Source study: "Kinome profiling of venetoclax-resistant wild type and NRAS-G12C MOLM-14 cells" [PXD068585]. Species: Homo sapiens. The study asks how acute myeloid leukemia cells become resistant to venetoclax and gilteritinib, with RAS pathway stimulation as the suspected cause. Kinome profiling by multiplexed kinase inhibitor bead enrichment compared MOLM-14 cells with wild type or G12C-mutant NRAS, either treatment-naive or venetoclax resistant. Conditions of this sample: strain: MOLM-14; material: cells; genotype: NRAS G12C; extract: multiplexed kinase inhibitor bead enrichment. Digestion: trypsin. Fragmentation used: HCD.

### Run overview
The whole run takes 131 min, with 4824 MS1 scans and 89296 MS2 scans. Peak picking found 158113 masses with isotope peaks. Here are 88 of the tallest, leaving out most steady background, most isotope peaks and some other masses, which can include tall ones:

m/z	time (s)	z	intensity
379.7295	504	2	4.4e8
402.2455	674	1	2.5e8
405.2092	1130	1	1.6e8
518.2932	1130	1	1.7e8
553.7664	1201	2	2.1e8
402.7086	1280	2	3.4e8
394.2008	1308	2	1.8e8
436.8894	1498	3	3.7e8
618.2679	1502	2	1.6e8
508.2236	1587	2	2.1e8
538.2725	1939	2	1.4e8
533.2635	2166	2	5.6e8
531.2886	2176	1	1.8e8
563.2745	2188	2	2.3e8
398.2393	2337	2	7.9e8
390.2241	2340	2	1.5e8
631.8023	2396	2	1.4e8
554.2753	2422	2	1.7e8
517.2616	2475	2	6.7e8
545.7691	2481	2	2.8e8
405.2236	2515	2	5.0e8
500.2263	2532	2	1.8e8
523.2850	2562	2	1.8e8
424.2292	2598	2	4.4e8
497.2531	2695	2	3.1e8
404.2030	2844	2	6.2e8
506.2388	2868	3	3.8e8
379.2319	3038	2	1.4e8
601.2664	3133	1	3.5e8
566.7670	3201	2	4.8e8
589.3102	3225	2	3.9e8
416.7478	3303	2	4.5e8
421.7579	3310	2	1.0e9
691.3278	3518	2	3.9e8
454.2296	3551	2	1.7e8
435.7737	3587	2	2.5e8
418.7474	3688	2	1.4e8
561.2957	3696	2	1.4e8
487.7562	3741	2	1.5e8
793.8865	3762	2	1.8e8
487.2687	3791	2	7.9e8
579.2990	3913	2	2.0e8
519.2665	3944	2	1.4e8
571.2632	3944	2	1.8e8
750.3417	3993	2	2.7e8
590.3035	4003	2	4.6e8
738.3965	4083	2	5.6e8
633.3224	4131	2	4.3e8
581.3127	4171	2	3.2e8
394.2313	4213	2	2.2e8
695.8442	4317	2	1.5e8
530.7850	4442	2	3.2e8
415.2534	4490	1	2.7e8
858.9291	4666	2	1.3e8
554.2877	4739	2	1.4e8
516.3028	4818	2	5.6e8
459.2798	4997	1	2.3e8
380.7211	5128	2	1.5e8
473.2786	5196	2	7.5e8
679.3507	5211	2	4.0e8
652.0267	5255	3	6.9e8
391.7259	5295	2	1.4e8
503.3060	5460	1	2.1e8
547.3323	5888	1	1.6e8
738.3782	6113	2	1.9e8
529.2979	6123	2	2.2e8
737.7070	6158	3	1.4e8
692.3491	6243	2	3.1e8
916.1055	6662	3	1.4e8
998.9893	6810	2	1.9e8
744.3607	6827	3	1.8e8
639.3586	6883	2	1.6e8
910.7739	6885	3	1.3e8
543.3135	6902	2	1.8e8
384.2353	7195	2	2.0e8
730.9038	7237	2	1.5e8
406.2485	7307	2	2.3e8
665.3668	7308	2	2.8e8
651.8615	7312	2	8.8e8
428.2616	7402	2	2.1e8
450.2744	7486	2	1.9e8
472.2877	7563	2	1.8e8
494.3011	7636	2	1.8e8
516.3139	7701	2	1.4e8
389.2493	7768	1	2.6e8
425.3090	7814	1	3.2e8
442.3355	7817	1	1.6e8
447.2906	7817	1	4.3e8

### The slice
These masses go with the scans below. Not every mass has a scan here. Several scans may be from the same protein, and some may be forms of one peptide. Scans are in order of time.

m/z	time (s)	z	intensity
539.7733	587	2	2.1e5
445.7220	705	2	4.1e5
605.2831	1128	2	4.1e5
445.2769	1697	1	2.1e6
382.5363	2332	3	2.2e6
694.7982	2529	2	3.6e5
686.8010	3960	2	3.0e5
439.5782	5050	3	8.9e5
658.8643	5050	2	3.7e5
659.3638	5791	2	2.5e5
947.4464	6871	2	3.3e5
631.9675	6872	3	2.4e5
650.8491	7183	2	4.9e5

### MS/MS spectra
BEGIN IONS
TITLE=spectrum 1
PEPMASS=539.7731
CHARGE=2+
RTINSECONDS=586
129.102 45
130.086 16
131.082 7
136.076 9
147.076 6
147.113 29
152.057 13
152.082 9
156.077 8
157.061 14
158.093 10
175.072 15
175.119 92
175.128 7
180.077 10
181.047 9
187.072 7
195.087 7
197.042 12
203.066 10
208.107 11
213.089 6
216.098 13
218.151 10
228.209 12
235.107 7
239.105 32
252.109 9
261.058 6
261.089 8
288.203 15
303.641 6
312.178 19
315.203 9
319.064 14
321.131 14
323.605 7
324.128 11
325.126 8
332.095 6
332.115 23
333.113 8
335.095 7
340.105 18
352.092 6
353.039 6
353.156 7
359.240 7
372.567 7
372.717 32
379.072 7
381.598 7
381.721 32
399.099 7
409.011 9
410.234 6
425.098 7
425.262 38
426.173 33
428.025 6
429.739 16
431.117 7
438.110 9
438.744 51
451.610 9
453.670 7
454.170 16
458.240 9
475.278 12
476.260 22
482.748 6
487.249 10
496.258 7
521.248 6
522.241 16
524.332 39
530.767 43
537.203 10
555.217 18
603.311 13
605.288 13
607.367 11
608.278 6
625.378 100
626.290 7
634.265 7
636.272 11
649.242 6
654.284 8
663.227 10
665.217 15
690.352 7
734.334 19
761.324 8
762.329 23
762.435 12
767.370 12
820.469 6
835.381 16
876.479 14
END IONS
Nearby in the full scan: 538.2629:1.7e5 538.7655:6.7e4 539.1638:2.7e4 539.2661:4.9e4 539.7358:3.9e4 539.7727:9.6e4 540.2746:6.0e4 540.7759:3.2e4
Assignment: SDGGHTVLHR
P(correct): 99%
Close rivals: nothing close
Ion assignments: y1-NH3 at 158.093 | a2 at 175.072 | y1 at 175.119 | internal-GH at 195.087 | b2 at 203.066 | internal-GGH at 252.109 | y2 at 312.178 | internal-GGHT at 353.156 | y6-H2O(2+) at 372.717 | y6(2+) at 381.721 | y7(2+) at 410.234 | y3 at 425.262 | a5 at 426.173 | y8-H2O(2+) at 429.739 | y8(2+) at 438.744 | b5 at 454.170 | y9-H2O(2+) at 487.249 | y9(2+) at 496.258 | y4 at 524.332 | prec-H2O(2+) at 530.767 | b6-H2O at 537.203 | b6 at 555.217 | y5-H2O at 607.367 | y5 at 625.378 | a7 at 626.290 | b7-H2O at 636.272 | b7 at 654.284 | y6 at 762.435 | b8 at 767.370 | y8 at 876.479

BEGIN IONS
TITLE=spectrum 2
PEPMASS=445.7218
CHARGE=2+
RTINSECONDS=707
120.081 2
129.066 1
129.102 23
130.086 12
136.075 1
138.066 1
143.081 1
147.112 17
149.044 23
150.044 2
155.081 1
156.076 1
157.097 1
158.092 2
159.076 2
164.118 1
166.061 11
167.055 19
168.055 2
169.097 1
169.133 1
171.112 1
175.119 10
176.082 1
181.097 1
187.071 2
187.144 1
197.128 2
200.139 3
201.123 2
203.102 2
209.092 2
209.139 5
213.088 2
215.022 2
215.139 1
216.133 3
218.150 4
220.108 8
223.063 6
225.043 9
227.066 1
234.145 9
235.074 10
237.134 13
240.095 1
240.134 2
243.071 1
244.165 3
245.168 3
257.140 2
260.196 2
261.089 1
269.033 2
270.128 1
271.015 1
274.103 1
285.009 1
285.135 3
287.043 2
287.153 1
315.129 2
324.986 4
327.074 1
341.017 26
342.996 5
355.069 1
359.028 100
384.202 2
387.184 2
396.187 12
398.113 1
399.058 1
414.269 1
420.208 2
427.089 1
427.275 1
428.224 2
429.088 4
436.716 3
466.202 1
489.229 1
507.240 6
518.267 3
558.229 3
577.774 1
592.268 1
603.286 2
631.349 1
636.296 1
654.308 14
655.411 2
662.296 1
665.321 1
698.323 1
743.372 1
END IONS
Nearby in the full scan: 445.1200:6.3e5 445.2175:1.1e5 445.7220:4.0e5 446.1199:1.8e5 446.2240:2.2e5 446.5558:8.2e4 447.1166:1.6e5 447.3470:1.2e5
Assignment: VHFSGESK
P(correct): 99%
Close rivals: nothing close
Ion assignments: imm F at 120.081 | y1-H2O at 129.102 | y1-NH3 at 130.086 | y1 at 147.112 | a2 at 209.139 | y2-H2O at 216.133 | y2 at 234.145 | b2 at 237.134 | internal-SGE at 274.103 | b3 at 384.202 | y7-H2O(2+) at 387.184 | y7(2+) at 396.187 | y4 at 420.208 | prec-H2O(2+) at 436.716 | y5-H2O at 489.229 | y5 at 507.240 | y6-H2O at 636.296 | y6 at 654.308

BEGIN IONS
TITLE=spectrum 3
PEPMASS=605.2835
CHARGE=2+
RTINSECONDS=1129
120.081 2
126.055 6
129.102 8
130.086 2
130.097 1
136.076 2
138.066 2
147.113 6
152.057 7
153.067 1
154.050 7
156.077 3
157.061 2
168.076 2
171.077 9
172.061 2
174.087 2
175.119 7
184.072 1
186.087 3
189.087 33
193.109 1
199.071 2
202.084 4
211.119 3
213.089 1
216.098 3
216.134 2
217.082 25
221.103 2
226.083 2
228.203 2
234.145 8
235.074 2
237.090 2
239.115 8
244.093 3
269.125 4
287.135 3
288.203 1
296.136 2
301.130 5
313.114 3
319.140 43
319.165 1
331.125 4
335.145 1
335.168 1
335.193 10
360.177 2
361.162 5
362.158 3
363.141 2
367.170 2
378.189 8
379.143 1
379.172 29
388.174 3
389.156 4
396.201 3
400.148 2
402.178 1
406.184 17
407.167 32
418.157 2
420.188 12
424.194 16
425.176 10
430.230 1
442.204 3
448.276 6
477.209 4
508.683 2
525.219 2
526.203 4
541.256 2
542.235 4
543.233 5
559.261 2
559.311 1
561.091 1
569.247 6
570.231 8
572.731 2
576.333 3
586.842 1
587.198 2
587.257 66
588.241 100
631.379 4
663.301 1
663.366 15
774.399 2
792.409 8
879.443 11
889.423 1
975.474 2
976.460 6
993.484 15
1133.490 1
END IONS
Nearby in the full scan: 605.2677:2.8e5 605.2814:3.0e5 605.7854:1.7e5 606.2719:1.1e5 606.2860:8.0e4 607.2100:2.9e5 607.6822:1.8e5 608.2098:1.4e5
Assignment: SENSESQLTSK
P(correct): 99%
Close rivals: nothing close
Ion assignments: y1-H2O at 129.102 | y1-NH3 at 130.086 | y1 at 147.113 | a2 at 189.087 | b2-H2O at 199.071 | y2-H2O at 216.134 | b2 at 217.082 | y2 at 234.145 | b3-H2O at 313.114 | b3 at 331.125 | y3 at 335.193 | b4-H2O at 400.148 | b4 at 418.157 | internal-SQLT at 430.230 | y4 at 448.276 | y5-NH3 at 559.311 | y5 at 576.333 | y6 at 663.366 | y7-H2O at 774.399 | y7 at 792.409 | y8 at 879.443 | y9-H2O at 975.474 | y9-NH3 at 976.460 | y9 at 993.484

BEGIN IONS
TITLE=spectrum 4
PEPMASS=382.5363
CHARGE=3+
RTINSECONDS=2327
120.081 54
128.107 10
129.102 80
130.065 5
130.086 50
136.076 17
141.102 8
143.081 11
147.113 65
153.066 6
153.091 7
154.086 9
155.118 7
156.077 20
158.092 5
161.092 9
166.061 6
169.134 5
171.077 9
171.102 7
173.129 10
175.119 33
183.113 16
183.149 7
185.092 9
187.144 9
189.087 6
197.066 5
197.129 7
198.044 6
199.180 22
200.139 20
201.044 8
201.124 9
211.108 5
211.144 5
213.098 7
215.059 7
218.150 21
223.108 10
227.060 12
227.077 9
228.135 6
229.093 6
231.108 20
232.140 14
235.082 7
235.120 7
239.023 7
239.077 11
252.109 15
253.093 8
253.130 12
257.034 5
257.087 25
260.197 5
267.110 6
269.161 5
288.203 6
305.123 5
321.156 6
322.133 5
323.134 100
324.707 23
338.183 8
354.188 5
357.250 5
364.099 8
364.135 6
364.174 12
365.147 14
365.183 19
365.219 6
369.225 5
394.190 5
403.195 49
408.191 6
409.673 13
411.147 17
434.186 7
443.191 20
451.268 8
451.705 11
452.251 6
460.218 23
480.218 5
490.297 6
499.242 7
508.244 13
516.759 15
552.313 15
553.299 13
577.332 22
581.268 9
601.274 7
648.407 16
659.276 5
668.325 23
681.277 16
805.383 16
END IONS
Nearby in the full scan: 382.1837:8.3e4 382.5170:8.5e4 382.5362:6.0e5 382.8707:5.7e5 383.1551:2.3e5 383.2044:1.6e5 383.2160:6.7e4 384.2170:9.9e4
Assignment: ILNHDTSFAK
P(correct): 99%
Close rivals: nothing close
Ion assignments: imm F at 120.081 | y1-H2O at 129.102 | y1-NH3 at 130.086 | y1 at 147.113 | y3(2+) at 183.113 | a2 at 199.180 | y2-H2O at 200.139 | y2-NH3 at 201.124 | y2 at 218.150 | y3 at 365.219 | y7-H2O(2+) at 394.190 | y7(2+) at 403.195 | y8-NH3(2+) at 451.705 | y4 at 452.251 | y8(2+) at 460.218 | internal-LNHD at 480.218 | y9-NH3(2+) at 508.244 | y9(2+) at 516.759 | y5 at 553.299 | y6 at 668.325 | y7 at 805.383

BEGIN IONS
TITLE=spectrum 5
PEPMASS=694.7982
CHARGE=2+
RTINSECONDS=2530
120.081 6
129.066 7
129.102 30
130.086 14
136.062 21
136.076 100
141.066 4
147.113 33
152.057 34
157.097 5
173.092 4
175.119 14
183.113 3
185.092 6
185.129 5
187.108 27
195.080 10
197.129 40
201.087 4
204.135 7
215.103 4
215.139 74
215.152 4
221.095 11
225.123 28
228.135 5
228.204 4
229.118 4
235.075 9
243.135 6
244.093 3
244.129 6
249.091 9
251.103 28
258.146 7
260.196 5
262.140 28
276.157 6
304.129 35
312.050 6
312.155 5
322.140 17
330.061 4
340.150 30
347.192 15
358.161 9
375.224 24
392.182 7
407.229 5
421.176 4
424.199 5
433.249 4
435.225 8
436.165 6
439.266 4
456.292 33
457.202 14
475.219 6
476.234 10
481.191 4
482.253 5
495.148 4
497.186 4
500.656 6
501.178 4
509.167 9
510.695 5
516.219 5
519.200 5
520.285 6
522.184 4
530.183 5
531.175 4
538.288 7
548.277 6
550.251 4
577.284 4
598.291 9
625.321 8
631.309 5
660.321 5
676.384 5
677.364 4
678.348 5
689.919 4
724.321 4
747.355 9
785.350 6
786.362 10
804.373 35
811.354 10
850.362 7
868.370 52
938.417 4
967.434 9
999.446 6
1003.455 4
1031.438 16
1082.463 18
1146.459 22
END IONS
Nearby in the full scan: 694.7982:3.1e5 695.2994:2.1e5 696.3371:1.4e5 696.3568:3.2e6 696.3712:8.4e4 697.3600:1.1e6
Assignment: ELDYGSM[Oxidation]TEAEK
P(correct): 99%
Close rivals: nothing close
Ion assignments: y1-H2O at 129.102 | y1-NH3 at 130.086 | imm Y at 136.076 | y1 at 147.113 | a2 at 215.139 | b2-H2O at 225.123 | b2 at 243.135 | y2-H2O at 258.146 | y2 at 276.157 | b3-H2O at 340.150 | y3 at 347.192 | b3 at 358.161 | internal-LDY at 392.182 | y4 at 476.234 | y9(2+) at 516.219 | y5 at 577.284 | y6-CH4SO at 660.321 | y6 at 724.321 | y7-CH4SO at 747.355 | y8-CH4SO at 804.373 | y7 at 811.354 | y8-H2O at 850.362 | y8 at 868.370 | y9-CH4SO at 967.434 | y9 at 1031.438 | y10-CH4SO at 1082.463 | y10 at 1146.459

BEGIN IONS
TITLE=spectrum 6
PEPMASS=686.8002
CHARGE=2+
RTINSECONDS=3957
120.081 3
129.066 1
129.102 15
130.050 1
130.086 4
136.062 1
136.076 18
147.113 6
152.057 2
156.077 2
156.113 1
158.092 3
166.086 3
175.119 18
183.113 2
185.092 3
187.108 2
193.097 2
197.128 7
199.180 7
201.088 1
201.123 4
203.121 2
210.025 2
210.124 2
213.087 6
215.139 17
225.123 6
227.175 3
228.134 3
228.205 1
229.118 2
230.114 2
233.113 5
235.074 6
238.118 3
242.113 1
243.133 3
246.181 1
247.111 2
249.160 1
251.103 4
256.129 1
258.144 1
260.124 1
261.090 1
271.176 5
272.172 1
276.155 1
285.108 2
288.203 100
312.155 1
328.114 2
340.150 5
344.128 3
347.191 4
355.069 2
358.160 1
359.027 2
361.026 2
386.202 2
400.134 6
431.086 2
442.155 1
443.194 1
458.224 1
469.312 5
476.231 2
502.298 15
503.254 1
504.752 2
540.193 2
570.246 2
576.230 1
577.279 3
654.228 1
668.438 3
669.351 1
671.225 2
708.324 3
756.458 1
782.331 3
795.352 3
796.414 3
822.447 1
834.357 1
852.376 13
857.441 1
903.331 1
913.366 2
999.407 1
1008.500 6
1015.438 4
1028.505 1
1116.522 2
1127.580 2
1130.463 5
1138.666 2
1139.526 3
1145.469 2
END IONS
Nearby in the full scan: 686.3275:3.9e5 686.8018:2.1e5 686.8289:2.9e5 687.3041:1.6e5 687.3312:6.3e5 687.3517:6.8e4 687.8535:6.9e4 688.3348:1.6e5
Against scan 5, the neutral mass is about 16.00 Da lighter. The peaks in common include that scan's b2, b3, y1, y2, y3, y4 and y5. Shifted by that mass: scan 5's y6 to 708.324, y7 to 795.352, y8 to 852.376, y9 to 1015.438, y10 to 1130.463.
Assignment: ELDYGSMTEAEK
P(correct): 99%
Close rivals: nothing close
Ion assignments: y1-H2O at 129.102 | y1-NH3 at 130.086 | imm Y at 136.076 | y1 at 147.113 | a2 at 215.139 | b2-H2O at 225.123 | b2 at 243.133 | y2-H2O at 258.144 | y2 at 276.155 | b3-H2O at 340.150 | y3 at 347.191 | b3 at 358.160 | y4-H2O at 458.224 | y4 at 476.231 | y5 at 577.279 | y6 at 708.324 | y7 at 795.352 | y8-H2O at 834.357 | y8 at 852.376 | y9 at 1015.438 | y10 at 1130.463

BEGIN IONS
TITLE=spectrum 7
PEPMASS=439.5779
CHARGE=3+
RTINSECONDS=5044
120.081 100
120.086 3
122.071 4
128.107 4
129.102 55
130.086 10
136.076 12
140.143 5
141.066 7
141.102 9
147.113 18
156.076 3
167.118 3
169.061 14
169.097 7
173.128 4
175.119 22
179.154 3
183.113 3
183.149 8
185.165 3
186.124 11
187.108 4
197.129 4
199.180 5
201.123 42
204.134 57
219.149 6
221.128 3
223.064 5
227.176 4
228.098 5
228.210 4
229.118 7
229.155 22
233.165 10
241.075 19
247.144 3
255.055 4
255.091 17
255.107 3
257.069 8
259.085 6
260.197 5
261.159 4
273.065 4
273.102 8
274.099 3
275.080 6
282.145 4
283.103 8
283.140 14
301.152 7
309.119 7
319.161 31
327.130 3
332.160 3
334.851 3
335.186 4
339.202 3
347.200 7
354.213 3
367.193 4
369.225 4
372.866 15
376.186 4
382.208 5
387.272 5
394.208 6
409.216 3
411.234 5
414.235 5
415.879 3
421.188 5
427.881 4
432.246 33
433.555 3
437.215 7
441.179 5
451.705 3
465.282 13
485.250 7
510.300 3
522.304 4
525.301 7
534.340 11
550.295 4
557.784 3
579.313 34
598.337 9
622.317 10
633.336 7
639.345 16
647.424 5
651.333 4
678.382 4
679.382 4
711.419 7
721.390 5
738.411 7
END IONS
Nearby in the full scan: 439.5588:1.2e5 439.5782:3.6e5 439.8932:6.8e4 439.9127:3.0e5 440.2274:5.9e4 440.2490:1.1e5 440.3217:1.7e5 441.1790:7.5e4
Assignment: DLKPANVFLDGK
P(correct): 99%
Close rivals: nothing close
Ion assignments: imm F at 120.081 | y1-H2O at 129.102 | y1-NH3 at 130.086 | internal-PA-CO at 141.102 | y1 at 147.113 | internal-PA at 169.097 | y2-H2O at 186.124 | y2-NH3 at 187.108 | a2 at 201.123 | y2 at 204.134 | internal-VF-CO at 219.149 | b2 at 229.118 | internal-FL-CO at 233.165 | internal-VF at 247.144 | internal-FL at 261.159 | internal-PAN at 283.140 | y3-H2O at 301.152 | y3 at 319.161 | b3-H2O at 339.202 | internal-FLD at 376.186 | internal-PANV at 382.208 | internal-KPAN at 411.234 | y4-H2O at 414.235 | y4 at 432.246 | b5 at 525.301 | y5 at 579.313 | b6-NH3 at 622.317 | b6 at 639.345 | y6 at 678.382 | b7-NH3 at 721.390 | b7 at 738.411

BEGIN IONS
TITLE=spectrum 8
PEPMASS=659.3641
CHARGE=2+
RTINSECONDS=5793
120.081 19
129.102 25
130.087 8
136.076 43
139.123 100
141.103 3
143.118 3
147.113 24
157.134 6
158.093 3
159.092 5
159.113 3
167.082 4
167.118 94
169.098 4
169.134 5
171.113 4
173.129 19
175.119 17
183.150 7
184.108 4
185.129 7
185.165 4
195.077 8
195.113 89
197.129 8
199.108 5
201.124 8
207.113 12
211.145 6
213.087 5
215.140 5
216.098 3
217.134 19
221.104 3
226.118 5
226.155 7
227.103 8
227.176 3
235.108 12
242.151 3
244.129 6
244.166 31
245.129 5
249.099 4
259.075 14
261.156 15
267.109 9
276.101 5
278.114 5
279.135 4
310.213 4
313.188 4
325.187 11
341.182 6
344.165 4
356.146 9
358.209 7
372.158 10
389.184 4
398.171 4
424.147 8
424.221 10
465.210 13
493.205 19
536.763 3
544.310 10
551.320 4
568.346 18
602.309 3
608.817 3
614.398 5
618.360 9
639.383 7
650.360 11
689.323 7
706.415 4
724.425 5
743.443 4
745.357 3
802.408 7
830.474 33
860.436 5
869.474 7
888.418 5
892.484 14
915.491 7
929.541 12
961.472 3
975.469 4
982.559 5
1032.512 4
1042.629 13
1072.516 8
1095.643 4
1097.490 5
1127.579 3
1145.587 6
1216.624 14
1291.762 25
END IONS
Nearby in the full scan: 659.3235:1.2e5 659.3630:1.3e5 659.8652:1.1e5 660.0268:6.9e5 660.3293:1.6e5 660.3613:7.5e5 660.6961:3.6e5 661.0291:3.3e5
Assignment: QM[Oxidation]LVSEVNLLR
P(correct): 90%
Close rivals: nothing close
Ion assignments: y1-NH3 at 158.093 | y1 at 175.119 | b2-NH3 at 259.075 | b2 at 276.101 | b3-CH4SO at 325.187 | b3-NH3 at 372.158 | b3 at 389.184 | y5 at 614.398 | prec-H2O(2+) at 650.360 | y6 at 743.443 | y7 at 830.474 | y8 at 929.541 | y9 at 1042.629

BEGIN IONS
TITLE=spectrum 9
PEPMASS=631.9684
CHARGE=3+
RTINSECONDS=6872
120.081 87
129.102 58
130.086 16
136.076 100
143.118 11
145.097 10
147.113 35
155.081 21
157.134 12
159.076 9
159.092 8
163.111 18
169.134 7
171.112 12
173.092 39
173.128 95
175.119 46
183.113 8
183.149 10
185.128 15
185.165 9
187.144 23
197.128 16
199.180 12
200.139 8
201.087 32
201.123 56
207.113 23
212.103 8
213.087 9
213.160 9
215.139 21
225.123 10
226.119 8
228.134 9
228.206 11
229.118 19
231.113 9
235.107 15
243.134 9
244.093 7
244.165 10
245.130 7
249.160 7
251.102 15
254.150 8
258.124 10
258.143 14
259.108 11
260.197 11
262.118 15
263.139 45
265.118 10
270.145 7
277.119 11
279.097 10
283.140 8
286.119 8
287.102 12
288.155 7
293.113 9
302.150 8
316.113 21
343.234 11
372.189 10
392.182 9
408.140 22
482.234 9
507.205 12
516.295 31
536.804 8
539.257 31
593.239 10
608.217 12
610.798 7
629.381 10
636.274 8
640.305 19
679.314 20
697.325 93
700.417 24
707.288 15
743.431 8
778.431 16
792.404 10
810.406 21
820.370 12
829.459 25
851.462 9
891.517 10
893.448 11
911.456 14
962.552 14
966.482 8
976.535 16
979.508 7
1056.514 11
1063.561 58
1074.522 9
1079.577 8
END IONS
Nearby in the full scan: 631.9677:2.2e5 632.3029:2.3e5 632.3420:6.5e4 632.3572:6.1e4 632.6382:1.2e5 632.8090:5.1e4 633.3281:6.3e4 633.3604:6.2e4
Assignment: AEDYEVLYTIGTGSYGR
P(correct): 99%
Close rivals: nothing close
Ion assignments: imm Y at 136.076 | a2 at 173.092 | y1 at 175.119 | b2 at 201.087 | b3 at 316.113 | internal-YEV at 392.182 | internal-EDY at 408.140 | y4 at 482.234 | internal-DYEV at 507.205 | y5 at 539.257 | b5 at 608.217 | y6 at 640.305 | y7-H2O at 679.314 | y7 at 697.325 | b6 at 707.288 | y8-H2O at 792.404 | y8 at 810.406 | b7 at 820.370 | y9-H2O at 893.448 | y9 at 911.456 | y10-H2O at 1056.514 | y10 at 1074.522

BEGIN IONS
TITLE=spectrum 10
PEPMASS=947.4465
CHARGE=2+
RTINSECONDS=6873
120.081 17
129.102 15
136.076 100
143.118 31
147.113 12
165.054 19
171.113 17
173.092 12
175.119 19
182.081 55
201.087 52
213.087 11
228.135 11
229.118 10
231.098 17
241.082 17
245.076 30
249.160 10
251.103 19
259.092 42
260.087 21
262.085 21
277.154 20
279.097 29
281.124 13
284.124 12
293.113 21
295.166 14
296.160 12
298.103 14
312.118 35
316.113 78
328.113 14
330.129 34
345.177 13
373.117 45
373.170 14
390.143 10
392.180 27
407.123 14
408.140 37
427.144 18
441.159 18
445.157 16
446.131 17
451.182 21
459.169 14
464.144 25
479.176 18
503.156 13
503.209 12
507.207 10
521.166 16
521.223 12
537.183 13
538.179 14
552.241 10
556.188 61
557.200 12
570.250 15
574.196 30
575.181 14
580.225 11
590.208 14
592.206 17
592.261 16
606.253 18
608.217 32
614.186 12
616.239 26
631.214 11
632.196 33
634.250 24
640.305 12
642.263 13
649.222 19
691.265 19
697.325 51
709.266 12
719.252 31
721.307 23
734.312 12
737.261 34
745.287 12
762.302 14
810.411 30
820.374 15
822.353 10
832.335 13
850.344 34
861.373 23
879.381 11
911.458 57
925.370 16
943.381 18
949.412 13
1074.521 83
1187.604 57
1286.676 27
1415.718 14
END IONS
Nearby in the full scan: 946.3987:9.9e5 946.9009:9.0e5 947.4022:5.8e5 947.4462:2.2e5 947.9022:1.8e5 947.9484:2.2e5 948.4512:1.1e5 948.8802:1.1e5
Same neutral mass as scan 9, in a different charge state and at about the same time. The peaks in common include that scan's b5, b7, y1, y6, y7, y8, y9 and y10.
Assignment: AEDYEVLYTIGTGSYGR
P(correct): 99%
Close rivals: nothing close
Ion assignments: imm Y at 136.076 | a2 at 173.092 | y1 at 175.119 | b2 at 201.087 | b3-H2O at 298.103 | b3 at 316.113 | internal-YEV at 392.180 | internal-EDY at 408.140 | a4 at 451.182 | b4 at 479.176 | internal-DYEV at 507.207 | internal-EDYE at 537.183 | a5 at 580.225 | b5-H2O at 590.208 | b5 at 608.217 | y6 at 640.305 | y7 at 697.325 | y8 at 810.411 | b7 at 820.374 | y9 at 911.458 | y10 at 1074.521 | y11 at 1187.604 | y12 at 1286.676 | y13 at 1415.718

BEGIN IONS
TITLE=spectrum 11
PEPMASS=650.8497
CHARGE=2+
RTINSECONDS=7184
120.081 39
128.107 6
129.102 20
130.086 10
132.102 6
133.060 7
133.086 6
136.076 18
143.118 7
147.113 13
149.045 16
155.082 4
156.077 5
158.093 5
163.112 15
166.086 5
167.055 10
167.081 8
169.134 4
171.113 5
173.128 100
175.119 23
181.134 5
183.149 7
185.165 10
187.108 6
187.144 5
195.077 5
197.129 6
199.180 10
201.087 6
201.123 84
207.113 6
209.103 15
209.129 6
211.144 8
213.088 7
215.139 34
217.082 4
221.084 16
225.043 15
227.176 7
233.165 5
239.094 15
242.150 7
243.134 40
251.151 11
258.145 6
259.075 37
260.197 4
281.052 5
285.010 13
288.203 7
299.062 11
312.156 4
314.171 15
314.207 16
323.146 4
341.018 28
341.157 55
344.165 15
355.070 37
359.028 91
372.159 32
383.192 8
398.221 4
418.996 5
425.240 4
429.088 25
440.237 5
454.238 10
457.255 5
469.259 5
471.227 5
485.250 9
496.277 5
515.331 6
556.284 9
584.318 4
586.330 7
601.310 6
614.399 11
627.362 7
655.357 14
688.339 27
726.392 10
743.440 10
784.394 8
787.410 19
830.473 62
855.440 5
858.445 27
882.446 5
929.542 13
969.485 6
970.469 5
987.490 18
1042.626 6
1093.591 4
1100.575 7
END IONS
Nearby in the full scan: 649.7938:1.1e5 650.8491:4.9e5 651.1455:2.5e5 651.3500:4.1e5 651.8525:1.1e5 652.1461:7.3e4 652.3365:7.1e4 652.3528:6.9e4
Relative to scan 8, this peptide measures about 17.03 Da lighter. Recurring here: scan 8's y1, y5, y6, y7, y8 and y9. Shifted by that mass: scan 8's b2 to 259.075, b3 to 372.159.
Assignment: [Gln->pyro-Glu]-QM[Oxidation]LVSEVNLLR
P(correct): 99%
Close rivals: nothing close
Ion assignments: y1-NH3 at 158.093 | y1 at 175.119 | b2-CH4SO at 195.077 | b2 at 259.075 | y2 at 288.203 | a3 at 344.165 | b3 at 372.159 | b4 at 471.227 | y4 at 515.331 | y10-H2O(2+) at 586.330 | y5 at 614.399 | y6 at 743.440 | y7 at 830.473 | y8 at 929.542 | y9 at 1042.626

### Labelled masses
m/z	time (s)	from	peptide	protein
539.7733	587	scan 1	SDGGHTVLHR	NEK2
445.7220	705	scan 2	VHFSGESK	NEK2
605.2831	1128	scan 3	SENSESQLTSK	NEK2
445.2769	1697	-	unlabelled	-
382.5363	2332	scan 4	ILNHDTSFAK	NEK2
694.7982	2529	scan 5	ELDYGSM[Oxidation]TEAEK	NEK2
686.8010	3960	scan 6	ELDYGSMTEAEK	NEK2
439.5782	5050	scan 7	DLKPANVFLDGK	NEK2
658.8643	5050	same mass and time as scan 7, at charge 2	DLKPANVFLDGK	NEK2
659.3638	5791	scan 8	QM[Oxidation]LVSEVNLLR	NEK2
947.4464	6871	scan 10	AEDYEVLYTIGTGSYGR	NEK2
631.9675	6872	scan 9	AEDYEVLYTIGTGSYGR	NEK2
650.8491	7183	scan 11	[Gln->pyro-Glu]-QM[Oxidation]LVSEVNLLR	NEK2

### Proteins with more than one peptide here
- Scans 1, 2, 3, 4, 5, 6, 7, 8, 9, 10 and 11: 8 peptides of Serine/threonine-protein kinase Nek2 (NEK2, P51955). These scans cover residues 5-21, 38-60, 131-152, 165-174, 384-391 and 397-407 of its 445 residues.